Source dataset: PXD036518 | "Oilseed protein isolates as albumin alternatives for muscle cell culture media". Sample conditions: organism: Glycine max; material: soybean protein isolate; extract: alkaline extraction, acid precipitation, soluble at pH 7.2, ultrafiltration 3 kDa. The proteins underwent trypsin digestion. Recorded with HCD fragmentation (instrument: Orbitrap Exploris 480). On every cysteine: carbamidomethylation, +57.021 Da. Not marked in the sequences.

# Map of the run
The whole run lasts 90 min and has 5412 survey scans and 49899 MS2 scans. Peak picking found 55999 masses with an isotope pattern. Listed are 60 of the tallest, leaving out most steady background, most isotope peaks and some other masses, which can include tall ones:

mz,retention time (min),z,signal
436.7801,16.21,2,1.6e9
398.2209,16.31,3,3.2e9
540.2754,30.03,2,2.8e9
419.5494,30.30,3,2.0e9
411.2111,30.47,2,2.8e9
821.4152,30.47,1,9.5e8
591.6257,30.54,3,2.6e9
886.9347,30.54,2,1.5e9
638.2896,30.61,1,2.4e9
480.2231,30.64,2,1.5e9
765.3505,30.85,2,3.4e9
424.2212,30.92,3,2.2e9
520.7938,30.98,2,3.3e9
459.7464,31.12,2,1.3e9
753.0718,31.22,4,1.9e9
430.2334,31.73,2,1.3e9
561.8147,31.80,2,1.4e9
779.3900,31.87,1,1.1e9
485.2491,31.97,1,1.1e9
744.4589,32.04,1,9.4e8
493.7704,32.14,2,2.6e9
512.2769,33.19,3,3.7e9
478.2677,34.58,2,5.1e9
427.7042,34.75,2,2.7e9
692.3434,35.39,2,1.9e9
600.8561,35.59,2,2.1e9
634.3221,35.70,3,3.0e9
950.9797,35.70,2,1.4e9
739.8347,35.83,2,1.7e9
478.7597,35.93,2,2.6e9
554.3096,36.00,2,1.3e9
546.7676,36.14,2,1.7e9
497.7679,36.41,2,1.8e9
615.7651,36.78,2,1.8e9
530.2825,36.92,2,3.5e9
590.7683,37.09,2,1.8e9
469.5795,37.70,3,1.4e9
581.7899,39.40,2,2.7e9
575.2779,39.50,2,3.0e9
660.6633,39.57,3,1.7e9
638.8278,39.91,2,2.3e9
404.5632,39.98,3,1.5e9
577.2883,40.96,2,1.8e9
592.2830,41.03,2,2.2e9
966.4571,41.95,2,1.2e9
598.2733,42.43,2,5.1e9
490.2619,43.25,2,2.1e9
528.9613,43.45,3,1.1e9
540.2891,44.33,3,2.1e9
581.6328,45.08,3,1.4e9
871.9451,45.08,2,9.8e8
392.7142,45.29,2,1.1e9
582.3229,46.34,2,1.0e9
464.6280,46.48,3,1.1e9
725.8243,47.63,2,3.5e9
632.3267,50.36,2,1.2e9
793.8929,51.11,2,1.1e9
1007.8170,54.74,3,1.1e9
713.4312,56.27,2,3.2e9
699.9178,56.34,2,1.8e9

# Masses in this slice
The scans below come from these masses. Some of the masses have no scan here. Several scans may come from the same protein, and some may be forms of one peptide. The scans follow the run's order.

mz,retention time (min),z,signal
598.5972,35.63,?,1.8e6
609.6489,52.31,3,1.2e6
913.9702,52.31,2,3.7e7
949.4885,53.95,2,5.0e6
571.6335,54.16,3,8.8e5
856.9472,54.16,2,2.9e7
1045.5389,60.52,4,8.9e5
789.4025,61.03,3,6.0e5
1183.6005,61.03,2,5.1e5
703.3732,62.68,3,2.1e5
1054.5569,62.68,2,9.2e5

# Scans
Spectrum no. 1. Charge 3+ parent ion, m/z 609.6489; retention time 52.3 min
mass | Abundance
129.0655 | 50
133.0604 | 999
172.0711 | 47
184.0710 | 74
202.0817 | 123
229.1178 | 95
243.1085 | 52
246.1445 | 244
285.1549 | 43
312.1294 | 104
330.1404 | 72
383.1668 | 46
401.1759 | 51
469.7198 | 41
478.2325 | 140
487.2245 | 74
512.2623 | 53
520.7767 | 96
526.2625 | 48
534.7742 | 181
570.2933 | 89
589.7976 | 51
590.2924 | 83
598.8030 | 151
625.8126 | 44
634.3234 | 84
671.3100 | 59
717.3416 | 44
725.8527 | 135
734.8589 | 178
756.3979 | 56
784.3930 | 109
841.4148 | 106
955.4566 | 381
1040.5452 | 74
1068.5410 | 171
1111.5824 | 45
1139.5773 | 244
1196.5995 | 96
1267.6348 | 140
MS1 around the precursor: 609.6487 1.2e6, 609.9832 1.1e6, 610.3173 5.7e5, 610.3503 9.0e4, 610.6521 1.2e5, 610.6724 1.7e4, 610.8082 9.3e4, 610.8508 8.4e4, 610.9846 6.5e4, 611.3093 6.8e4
Annotation: 133.0604 (y1 +N), 246.1445 (y2 +L), 487.2245 (b4), 671.3100 (b6 +PS), 784.3930 (b7 +I), 841.4148 (b8 +G), 955.4566 (b9 +N), 478.2325 (b9^2), 1068.5410 (b10 +L), 534.7742 (b10^2), 1139.5773 (b11 +A), 570.2933 (b11^2), 1196.5995 (b12 +G), 598.8030 (b12^2), 1267.6348 (b13 +A), 634.3234 (b13^2), 734.8589 (b15^2 +NS), 229.1178 (y2-17), 469.7198 (b9-17^2), 526.2625 (b10-17^2), 589.7976 (b12-18^2), 590.2924 (b12-17^2), 625.8126 (b13-17^2), 725.8527 (b15-18^2), 756.3979 (a7), 1040.5452 (a10), 1111.5824 (a11), 129.0655 (int. AG), 172.0711 (int. GN), 184.0710 (int. NS-18), 202.0817 (int. NS), 243.1085 (int. GAN), 285.1549 (int. IGN), 330.1404 (int. GANS)
Leading candidate: TNDRPSIGNLAGANSLLN
Confidence in the match: near certain, 99%
Source protein: Glycinin G2 (GY2, P04405) (or a close relative)

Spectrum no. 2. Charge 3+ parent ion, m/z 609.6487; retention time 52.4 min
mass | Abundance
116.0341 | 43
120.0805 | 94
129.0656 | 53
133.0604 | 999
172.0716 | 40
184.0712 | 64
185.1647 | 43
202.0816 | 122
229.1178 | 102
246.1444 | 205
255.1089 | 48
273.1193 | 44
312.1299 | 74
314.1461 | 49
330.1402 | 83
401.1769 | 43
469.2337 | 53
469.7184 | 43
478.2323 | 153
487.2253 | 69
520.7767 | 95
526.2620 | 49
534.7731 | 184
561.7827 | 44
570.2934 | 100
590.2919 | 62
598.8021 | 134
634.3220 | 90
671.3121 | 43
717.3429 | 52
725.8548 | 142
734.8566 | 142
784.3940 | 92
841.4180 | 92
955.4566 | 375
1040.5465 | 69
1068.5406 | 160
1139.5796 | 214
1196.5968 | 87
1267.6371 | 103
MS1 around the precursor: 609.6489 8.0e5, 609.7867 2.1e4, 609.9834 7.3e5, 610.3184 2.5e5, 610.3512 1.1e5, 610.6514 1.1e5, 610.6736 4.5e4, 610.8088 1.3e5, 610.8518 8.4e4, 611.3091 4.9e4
Same precursor as scan 1 and at about the same time. Recurring here: scan 1's b11^2, b12, b12^2, b13, b13^2, b15^2, y1 and y2.
Annotation: 133.0604 (y1 +N), 246.1444 (y2 +L), 487.2253 (b4), 671.3121 (b6 +PS), 784.3940 (b7 +I), 841.4180 (b8 +G), 955.4566 (b9 +N), 478.2323 (b9^2), 1068.5406 (b10 +L), 534.7731 (b10^2), 1139.5796 (b11 +A), 570.2934 (b11^2), 1196.5968 (b12 +G), 598.8021 (b12^2), 1267.6371 (b13 +A), 634.3220 (b13^2), 734.8566 (b15^2 +NS), 116.0341 (y1-17), 229.1178 (y2-17), 469.7184 (b9-17^2), 526.2620 (b10-17^2), 561.7827 (b11-17^2), 590.2919 (b12-17^2), 725.8548 (b15-18^2), 1040.5465 (a10), 129.0656 (int. AG), 172.0716 (int. GN), 184.0712 (int. NS-18), 202.0816 (int. NS), 255.1089 (int. ANS-18), 273.1193 (int. ANS), 314.1461 (int. AGAN), 330.1402 (int. GANS)
Leading candidate: TNDRPSIGNLAGANSLLN
Confidence in the match: near certain, 99%
Source protein: Glycinin G2 (GY2, P04405) (or a close relative)

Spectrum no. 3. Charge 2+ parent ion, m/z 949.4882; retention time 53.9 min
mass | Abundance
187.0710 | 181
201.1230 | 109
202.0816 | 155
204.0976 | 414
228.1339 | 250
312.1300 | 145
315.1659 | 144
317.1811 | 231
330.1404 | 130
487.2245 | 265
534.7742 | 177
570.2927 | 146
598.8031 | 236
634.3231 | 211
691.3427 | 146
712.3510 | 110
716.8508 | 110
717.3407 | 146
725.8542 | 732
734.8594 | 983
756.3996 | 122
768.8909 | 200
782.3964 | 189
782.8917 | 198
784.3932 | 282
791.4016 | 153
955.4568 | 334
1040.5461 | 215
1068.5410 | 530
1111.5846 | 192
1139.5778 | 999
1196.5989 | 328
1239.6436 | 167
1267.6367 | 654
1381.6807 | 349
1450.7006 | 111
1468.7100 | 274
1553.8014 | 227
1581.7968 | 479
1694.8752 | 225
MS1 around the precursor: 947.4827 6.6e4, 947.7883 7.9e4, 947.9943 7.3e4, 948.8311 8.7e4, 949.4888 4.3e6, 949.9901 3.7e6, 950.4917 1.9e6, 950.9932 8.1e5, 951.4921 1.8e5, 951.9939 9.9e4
Compared with scan 1, this peptide measures about 71.04 Da heavier. The peaks in common include scan 1's b10^2, b11, b11^2, b12, b12^2, b13, b13^2 and b15^2. Shifted by that mass: scan 1's y1 to 204.0976 (y2 here), y2 to 317.1811 (y3 here).
Annotation: 204.0976 (y2 +NA), 317.1811 (y3 +L), 487.2245 (b4), 784.3932 (b7 +PSI), 955.4568 (b9 +GN), 1068.5410 (b10 +L), 534.7742 (b10^2), 1139.5778 (b11 +A), 570.2927 (b11^2), 1196.5989 (b12 +G), 598.8031 (b12^2), 1267.6367 (b13 +A), 634.3231 (b13^2), 1381.6807 (b14 +N), 691.3427 (b14^2), 1468.7100 (b15 +S), 734.8594 (b15^2), 1581.7968 (b16 +L), 791.4016 (b16^2), 1694.8752 (b17 +L), 187.0710 (y2-17), 1450.7006 (b15-18), 725.8542 (b15-18^2), 782.3964 (b16-18^2), 782.8917 (b16-17^2), 756.3996 (a7), 1040.5461 (a10), 1111.5846 (a11), 1239.6436 (a13), 1553.8014 (a16), 201.1230 (int. SI), 202.0816 (int. NS), 228.1339 (int. NL), 315.1659 (int. NSL), 330.1404 (int. GANS)
Leading candidate: TNDRPSIGNLAGANSLLNA
Confidence in the match: near certain, 99%
Source protein: Glycinin G2 (GY2, P04405) (or a close relative)

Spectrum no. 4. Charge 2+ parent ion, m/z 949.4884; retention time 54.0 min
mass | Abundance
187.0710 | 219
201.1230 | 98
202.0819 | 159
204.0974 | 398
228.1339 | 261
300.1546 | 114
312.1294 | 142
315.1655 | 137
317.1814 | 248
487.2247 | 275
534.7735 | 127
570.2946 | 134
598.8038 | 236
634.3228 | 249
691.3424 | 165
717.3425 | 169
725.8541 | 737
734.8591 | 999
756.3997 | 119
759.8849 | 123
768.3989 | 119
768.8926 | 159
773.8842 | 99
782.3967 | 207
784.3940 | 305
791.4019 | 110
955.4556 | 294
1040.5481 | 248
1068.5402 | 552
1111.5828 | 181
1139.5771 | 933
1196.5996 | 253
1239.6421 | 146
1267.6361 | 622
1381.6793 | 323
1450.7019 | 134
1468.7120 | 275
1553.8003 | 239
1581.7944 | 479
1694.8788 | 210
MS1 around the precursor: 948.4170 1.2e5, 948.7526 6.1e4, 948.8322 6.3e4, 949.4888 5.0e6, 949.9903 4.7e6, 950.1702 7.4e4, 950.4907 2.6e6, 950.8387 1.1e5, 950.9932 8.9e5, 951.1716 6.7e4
The same precursor as scan 3 and at about the same time. The peaks in common include that scan's b14^2, b15, b15^2, b16, b16^2, b17, y2 and y3.
Annotation: 204.0974 (y2 +NA), 317.1814 (y3 +L), 487.2247 (b4), 784.3940 (b7 +PSI), 955.4556 (b9 +GN), 1068.5402 (b10 +L), 534.7735 (b10^2), 1139.5771 (b11 +A), 570.2946 (b11^2), 1196.5996 (b12 +G), 598.8038 (b12^2), 1267.6361 (b13 +A), 634.3228 (b13^2), 1381.6793 (b14 +N), 691.3424 (b14^2), 1468.7120 (b15 +S), 734.8591 (b15^2), 1581.7944 (b16 +L), 791.4019 (b16^2), 1694.8788 (b17 +L), 187.0710 (y2-17), 300.1546 (y3-17), 1450.7019 (b15-18), 725.8541 (b15-18^2), 782.3967 (b16-18^2), 756.3997 (a7), 1040.5481 (a10), 1111.5828 (a11), 1239.6421 (a13), 1553.8003 (a16), 201.1230 (int. SI), 202.0819 (int. NS), 228.1339 (int. NL), 315.1655 (int. NSL)
Leading candidate: TNDRPSIGNLAGANSLLNA
Confidence in the match: near certain, 99%
Source protein: Glycinin G2 (GY2, P04405) (or a close relative)

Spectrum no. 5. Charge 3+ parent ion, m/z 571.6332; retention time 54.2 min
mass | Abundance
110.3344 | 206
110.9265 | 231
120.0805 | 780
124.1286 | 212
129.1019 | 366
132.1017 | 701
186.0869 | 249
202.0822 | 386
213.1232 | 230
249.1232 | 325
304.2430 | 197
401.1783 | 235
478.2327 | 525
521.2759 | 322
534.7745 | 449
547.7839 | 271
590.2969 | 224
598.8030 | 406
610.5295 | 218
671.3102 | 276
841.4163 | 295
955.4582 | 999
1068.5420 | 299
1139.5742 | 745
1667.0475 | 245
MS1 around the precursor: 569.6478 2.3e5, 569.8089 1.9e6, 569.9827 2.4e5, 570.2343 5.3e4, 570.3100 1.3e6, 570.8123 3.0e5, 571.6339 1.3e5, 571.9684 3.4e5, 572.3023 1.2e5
Against scan 2, this peptide measures about 114.05 Da lighter. Recurring here: that scan's b6, b8, b9, b9^2, b10, b10^2, b11 and b12^2. Moved by the same mass: scan 2's y2 to 132.1017 (y1 here).
Annotation: 132.1017 (y1 +L), 671.3102 (b6), 841.4163 (b8 +IG), 955.4582 (b9 +N), 478.2327 (b9^2), 1068.5420 (b10 +L), 534.7745 (b10^2), 1139.5742 (b11 +A), 598.8030 (b12^2 +G), 186.0869 (int. AN), 202.0822 (int. NS)
Leading candidate: TNDRPSIGNLAGANSLL
Confidence in the match: very likely, 90%
Source protein: Glycinin G2 (GY2, P04405) (or a close relative)

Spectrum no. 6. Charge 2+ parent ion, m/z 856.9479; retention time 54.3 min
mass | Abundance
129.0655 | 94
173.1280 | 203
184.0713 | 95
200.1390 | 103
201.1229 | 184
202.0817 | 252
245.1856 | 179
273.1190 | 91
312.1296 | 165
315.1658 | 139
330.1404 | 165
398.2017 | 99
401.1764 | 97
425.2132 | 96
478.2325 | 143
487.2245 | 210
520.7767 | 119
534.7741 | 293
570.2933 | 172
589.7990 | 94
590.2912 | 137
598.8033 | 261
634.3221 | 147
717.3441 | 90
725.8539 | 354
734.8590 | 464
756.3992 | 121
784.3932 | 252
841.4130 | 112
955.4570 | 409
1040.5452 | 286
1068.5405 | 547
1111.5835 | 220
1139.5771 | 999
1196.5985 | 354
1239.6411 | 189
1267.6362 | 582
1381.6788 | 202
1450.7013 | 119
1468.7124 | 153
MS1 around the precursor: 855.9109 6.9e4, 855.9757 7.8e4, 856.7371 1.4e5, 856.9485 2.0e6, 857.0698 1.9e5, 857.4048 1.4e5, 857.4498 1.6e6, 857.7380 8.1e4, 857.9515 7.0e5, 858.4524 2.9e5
Same neutral mass as scan 5, in a different charge state and at about the same time. Recurring here: that scan's b8, b9, b9^2, b10, b10^2, b11 and b12^2.
Annotation: 245.1856 (y2 +LL), 487.2245 (b4), 784.3932 (b7 +PSI), 841.4130 (b8 +G), 955.4570 (b9 +N), 478.2325 (b9^2), 1068.5405 (b10 +L), 534.7741 (b10^2), 1139.5771 (b11 +A), 570.2933 (b11^2), 1196.5985 (b12 +G), 598.8033 (b12^2), 1267.6362 (b13 +A), 634.3221 (b13^2), 1381.6788 (b14 +N), 1468.7124 (b15 +S), 734.8590 (b15^2), 589.7990 (b12-18^2), 590.2912 (b12-17^2), 1450.7013 (b15-18), 725.8539 (b15-18^2), 756.3992 (a7), 1040.5452 (a10), 1111.5835 (a11), 1239.6411 (a13), 129.0655 (int. AG), 173.1280 (int. SI-28), 184.0713 (int. NS-18), 201.1229 (int. SI), 202.0817 (int. NS), 273.1190 (int. ANS), 315.1658 (int. NSL), 330.1404 (int. GANS)
Leading candidate: TNDRPSIGNLAGANSLL
Confidence in the match: near certain, 99%
Source protein: Glycinin G2 (GY2, P04405) (or a close relative)

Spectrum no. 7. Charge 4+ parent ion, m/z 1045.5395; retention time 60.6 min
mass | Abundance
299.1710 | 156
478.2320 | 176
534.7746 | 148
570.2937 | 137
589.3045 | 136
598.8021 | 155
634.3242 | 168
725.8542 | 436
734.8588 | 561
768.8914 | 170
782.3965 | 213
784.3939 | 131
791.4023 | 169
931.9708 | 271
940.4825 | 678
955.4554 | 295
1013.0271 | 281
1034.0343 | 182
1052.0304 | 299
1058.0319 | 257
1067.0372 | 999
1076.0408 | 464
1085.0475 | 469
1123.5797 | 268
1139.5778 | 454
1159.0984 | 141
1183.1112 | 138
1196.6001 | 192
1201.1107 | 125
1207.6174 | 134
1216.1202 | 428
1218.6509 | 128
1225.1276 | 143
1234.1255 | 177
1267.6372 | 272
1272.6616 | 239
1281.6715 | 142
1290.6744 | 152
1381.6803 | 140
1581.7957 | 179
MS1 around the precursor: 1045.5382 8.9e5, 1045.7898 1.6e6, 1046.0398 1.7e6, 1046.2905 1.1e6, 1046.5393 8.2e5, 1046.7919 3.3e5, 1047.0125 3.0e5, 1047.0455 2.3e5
Annotation: 589.3045 (y5), 784.3939 (b7), 955.4554 (b9 +GN), 478.2320 (b9^2), 534.7746 (b10^2 +L), 1139.5778 (b11 +A), 570.2937 (b11^2), 1196.6001 (b12 +G), 598.8021 (b12^2), 1267.6372 (b13 +A), 634.3242 (b13^2), 1381.6803 (b14 +N), 734.8588 (b15^2 +S), 1581.7957 (b16 +L), 791.4023 (b16^2), 940.4825 (b19^2 +LNA), 1085.0475 (y17-18^2), 1234.1255 (y20-18^2), 1290.6744 (y21-18^2), 725.8542 (b15-18^2), 782.3965 (b16-18^2), 931.9708 (b19-17^2), 299.1710 (int. NLA)
Leading candidate: TNDRPSIGNLAGANSLLNALPEEVIQHTFNLK[+162.0528]SQQAR
Confidence in the match: long shot, 25%
Next best: other - likely, 75%
Source protein: Glycinin G2 (GY2, P04405), if the peptide is right

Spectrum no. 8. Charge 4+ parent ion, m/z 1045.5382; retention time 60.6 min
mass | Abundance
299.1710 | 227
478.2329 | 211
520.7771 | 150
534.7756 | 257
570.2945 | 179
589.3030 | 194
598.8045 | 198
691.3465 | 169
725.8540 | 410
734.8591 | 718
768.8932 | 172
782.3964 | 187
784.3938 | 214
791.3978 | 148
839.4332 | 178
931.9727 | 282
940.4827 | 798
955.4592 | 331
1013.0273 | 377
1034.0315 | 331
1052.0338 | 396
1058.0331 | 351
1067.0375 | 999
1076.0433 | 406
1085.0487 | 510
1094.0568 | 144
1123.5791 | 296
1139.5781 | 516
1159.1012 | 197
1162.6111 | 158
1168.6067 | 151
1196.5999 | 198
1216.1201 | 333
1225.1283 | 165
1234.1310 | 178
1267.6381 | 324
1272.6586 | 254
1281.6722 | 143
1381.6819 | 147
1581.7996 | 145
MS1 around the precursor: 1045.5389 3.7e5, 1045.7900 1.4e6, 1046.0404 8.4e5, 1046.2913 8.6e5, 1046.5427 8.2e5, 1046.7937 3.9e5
Annotation: 589.3030 (y5), 1094.0568 (y17^2), 784.3938 (b7), 955.4592 (b9 +GN), 478.2329 (b9^2), 534.7756 (b10^2 +L), 1139.5781 (b11 +A), 570.2945 (b11^2), 1196.5999 (b12 +G), 598.8045 (b12^2), 1267.6381 (b13 +A), 1381.6819 (b14 +N), 691.3465 (b14^2), 734.8591 (b15^2 +S), 1581.7996 (b16 +L), 791.3978 (b16^2), 940.4827 (b19^2 +LNA), 1085.0487 (y17-18^2), 1234.1310 (y20-18^2), 725.8540 (b15-18^2), 782.3964 (b16-18^2), 839.4332 (b17-17^2), 931.9727 (b19-17^2), 1168.6067 (a12), 299.1710 (int. NLA)
Leading candidate: TNDRPSIGNLAGANSLLNALPEEVIQHTFNLK[+162.0528]SQQAR
Confidence in the match: long shot, 25%
Next best: other - likely, 75%
Source protein: Glycinin G2 (GY2, P04405), if the peptide is right

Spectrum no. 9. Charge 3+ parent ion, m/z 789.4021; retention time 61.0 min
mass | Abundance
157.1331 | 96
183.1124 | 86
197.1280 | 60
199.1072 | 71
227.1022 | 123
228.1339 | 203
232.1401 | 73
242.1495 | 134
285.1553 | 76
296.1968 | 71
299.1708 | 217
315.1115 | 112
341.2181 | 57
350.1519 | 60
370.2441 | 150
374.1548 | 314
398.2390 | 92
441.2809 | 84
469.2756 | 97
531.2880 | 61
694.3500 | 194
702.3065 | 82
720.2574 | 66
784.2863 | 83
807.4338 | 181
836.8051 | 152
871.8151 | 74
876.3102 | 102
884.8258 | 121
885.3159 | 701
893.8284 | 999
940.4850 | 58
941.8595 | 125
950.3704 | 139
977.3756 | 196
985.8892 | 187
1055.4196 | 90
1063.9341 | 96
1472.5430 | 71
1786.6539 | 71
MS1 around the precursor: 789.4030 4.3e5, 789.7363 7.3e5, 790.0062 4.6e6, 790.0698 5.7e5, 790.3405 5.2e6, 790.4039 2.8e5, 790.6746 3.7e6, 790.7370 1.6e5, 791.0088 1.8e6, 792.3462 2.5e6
Annotation: 374.1548 (y3 +PEE), 940.4850 (b19^2)
Leading candidate: TNDRPSIGNLAGANSLLNALPEE
Confidence in the match: toss-up, 45%
Next best: other - toss-up, 55%
Source protein: Glycinin G2 (GY2, P04405) (or a close relative), if the peptide is right

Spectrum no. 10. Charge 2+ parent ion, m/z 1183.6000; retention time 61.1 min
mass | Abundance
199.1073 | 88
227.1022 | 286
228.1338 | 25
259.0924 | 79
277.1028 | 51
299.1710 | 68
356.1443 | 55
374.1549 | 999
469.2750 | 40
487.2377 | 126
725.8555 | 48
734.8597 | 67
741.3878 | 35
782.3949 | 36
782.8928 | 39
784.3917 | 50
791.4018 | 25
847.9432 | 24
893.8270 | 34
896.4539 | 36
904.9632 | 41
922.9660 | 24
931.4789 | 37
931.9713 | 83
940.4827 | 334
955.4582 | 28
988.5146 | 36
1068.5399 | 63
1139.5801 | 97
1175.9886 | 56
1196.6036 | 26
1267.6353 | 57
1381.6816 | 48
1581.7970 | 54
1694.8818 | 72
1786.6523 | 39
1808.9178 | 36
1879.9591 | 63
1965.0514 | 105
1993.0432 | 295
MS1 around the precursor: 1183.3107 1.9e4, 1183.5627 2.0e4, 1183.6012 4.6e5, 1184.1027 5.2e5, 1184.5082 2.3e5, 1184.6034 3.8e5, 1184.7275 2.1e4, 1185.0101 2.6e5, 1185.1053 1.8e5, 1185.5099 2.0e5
Against scan 4, the neutral mass is about 468.22 Da heavier. Shared peaks include that scan's b11, b12, b13, b14, b15^2, b16, b16^2 and b17.
Annotation: 277.1028 (y2 +EE), 374.1549 (y3 +P), 487.2377 (y4 +L), 784.3917 (b7), 955.4582 (b9 +GN), 1068.5399 (b10 +L), 1139.5801 (b11 +A), 1196.6036 (b12 +G), 1267.6353 (b13 +A), 1381.6816 (b14 +N), 734.8597 (b15^2 +S), 1581.7970 (b16 +L), 791.4018 (b16^2), 1694.8818 (b17 +L), 847.9432 (b17^2), 1808.9178 (b18 +N), 904.9632 (b18^2), 1879.9591 (b19 +A), 940.4827 (b19^2), 1993.0432 (b20 +L), 259.0924 (y2-18), 356.1443 (y3-18), 725.8555 (b15-18^2), 782.3949 (b16-18^2), 782.8928 (b16-17^2), 896.4539 (b18-17^2), 931.4789 (b19-18^2), 931.9713 (b19-17^2), 988.5146 (b20-17^2), 1965.0514 (a20), 199.1073 (int. PE-28), 227.1022 (int. PE), 228.1338 (int. NL), 299.1710 (int. NLA)
Leading candidate: TNDRPSIGNLAGANSLLNALPEE
Confidence in the match: very likely, 90%
Next best: TNDPRSIGNLAGANSLLNALPEE - long shot, 10%
The order of two neighbouring residues is in doubt.
Source protein: Glycinin G2 (GY2, P04405) (or a close relative)

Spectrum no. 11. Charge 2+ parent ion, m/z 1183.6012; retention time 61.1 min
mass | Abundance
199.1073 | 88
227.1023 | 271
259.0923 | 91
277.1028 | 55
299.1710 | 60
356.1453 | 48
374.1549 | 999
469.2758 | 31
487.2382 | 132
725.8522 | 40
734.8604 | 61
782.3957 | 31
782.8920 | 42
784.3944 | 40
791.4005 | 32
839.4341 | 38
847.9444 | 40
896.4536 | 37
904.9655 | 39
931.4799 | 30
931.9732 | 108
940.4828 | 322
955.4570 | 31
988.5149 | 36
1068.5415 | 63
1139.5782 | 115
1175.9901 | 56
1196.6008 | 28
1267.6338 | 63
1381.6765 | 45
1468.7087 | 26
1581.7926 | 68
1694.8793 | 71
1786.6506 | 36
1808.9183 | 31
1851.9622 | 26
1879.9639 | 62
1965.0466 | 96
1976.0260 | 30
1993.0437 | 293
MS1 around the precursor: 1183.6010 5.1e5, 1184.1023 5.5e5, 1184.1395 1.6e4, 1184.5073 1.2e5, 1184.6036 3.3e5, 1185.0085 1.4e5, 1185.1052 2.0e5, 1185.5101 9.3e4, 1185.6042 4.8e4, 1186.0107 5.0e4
The same precursor as scan 10 and at about the same time. Recurring here: scan 10's b18, b18^2, b19, b19^2, b20, y2, y3 and y4.
Annotation: 277.1028 (y2 +EE), 374.1549 (y3 +P), 487.2382 (y4 +L), 784.3944 (b7), 955.4570 (b9 +GN), 1068.5415 (b10 +L), 1139.5782 (b11 +A), 1196.6008 (b12 +G), 1267.6338 (b13 +A), 1381.6765 (b14 +N), 1468.7087 (b15 +S), 734.8604 (b15^2), 1581.7926 (b16 +L), 791.4005 (b16^2), 1694.8793 (b17 +L), 847.9444 (b17^2), 1808.9183 (b18 +N), 904.9655 (b18^2), 1879.9639 (b19 +A), 940.4828 (b19^2), 1993.0437 (b20 +L), 259.0923 (y2-18), 356.1453 (y3-18), 725.8522 (b15-18^2), 782.3957 (b16-18^2), 782.8920 (b16-17^2), 839.4341 (b17-17^2), 896.4536 (b18-17^2), 931.4799 (b19-18^2), 931.9732 (b19-17^2), 1976.0260 (b20-17), 988.5149 (b20-17^2), 1851.9622 (a19), 1965.0466 (a20), 199.1073 (int. PE-28), 227.1023 (int. PE), 299.1710 (int. NLA)
Leading candidate: TNDRPSIGNLAGANSLLNALPEE
Confidence in the match: very likely, 90%
Next best: TNDPRSIGNLAGANSLLNALPEE - long shot, 5%
The order of two neighbouring residues is in doubt.
Source protein: Glycinin G2 (GY2, P04405) (or a close relative)

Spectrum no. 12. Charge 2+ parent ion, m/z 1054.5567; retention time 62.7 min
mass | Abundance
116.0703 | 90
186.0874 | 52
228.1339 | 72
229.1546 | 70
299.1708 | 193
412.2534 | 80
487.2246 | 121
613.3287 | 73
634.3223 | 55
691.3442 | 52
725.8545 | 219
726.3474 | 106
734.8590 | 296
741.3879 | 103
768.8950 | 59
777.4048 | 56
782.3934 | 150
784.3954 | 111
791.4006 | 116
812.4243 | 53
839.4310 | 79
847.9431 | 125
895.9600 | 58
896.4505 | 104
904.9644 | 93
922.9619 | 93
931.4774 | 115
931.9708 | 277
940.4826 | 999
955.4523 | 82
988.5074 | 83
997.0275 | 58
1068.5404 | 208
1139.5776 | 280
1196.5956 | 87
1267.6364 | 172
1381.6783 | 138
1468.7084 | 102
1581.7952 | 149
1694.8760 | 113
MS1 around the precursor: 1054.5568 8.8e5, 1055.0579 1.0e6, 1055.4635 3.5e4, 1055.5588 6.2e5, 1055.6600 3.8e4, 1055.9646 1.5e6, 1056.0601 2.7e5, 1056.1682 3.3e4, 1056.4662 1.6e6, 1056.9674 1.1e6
Relative to scan 4, this peptide measures about 210.14 Da heavier. The peaks in common include that scan's b13^2, b14, b14^2, b15, b15^2, b16, b16^2 and b17.
Annotation: 116.0703 (y1 +P), 229.1546 (y2 +L), 487.2246 (b4), 784.3954 (b7 +PSI), 955.4523 (b9 +GN), 1068.5404 (b10 +L), 1139.5776 (b11 +A), 1196.5956 (b12 +G), 1267.6364 (b13 +A), 634.3223 (b13^2), 1381.6783 (b14 +N), 691.3442 (b14^2), 1468.7084 (b15 +S), 734.8590 (b15^2), 1581.7952 (b16 +L), 791.4006 (b16^2), 1694.8760 (b17 +L), 847.9431 (b17^2), 904.9644 (b18^2 +N), 940.4826 (b19^2 +A), 997.0275 (b20^2 +L), 725.8545 (b15-18^2), 726.3474 (b15-17^2), 782.3934 (b16-18^2), 839.4310 (b17-17^2), 895.9600 (b18-18^2), 896.4505 (b18-17^2), 931.4774 (b19-18^2), 931.9708 (b19-17^2), 988.5074 (b20-17^2), 186.0874 (int. AN), 228.1339 (int. NL), 299.1708 (int. NLA), 412.2534 (int. LLNA)
Leading candidate: TNDRPSIGNLAGANSLLNALP
Confidence in the match: near certain, 99%
Source protein: Glycinin G2 (GY2, P04405) (or a close relative)

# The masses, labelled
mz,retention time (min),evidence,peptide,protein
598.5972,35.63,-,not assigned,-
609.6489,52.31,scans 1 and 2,TNDRPSIGNLAGANSLLN,GY2 (or a close relative)
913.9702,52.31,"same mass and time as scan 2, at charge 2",TNDRPSIGNLAGANSLLN,GY2 (or a close relative)
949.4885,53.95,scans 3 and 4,TNDRPSIGNLAGANSLLNA,GY2 (or a close relative)
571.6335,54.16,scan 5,TNDRPSIGNLAGANSLL,GY2 (or a close relative)
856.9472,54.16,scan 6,TNDRPSIGNLAGANSLL,GY2 (or a close relative)
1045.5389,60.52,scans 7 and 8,TNDRPSIGNLAGANSLLNALPEEVIQHTFNLK[+162.0528]SQQAR (only a guess),"GY2, if the peptide is right"
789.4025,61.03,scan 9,TNDRPSIGNLAGANSLLNALPEE (only a guess),"GY2 (or a close relative), if the peptide is right"
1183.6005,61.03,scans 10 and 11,TNDRPSIGNLAGANSLLNALPEE,GY2 (or a close relative)
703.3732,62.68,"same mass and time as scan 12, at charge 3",TNDRPSIGNLAGANSLLNALP,GY2 (or a close relative)
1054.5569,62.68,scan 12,TNDRPSIGNLAGANSLLNALP,GY2 (or a close relative)

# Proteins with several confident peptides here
- Scans 1, 2, 3, 4, 5, 6, 10, 11 and 12: 5 peptides of Glycinin G2 (GY2, P04405). These scans cover residues 426-448 of its 485 residues. Each could also come from a close relative. Scans 7, 8 and 9 may belong here too.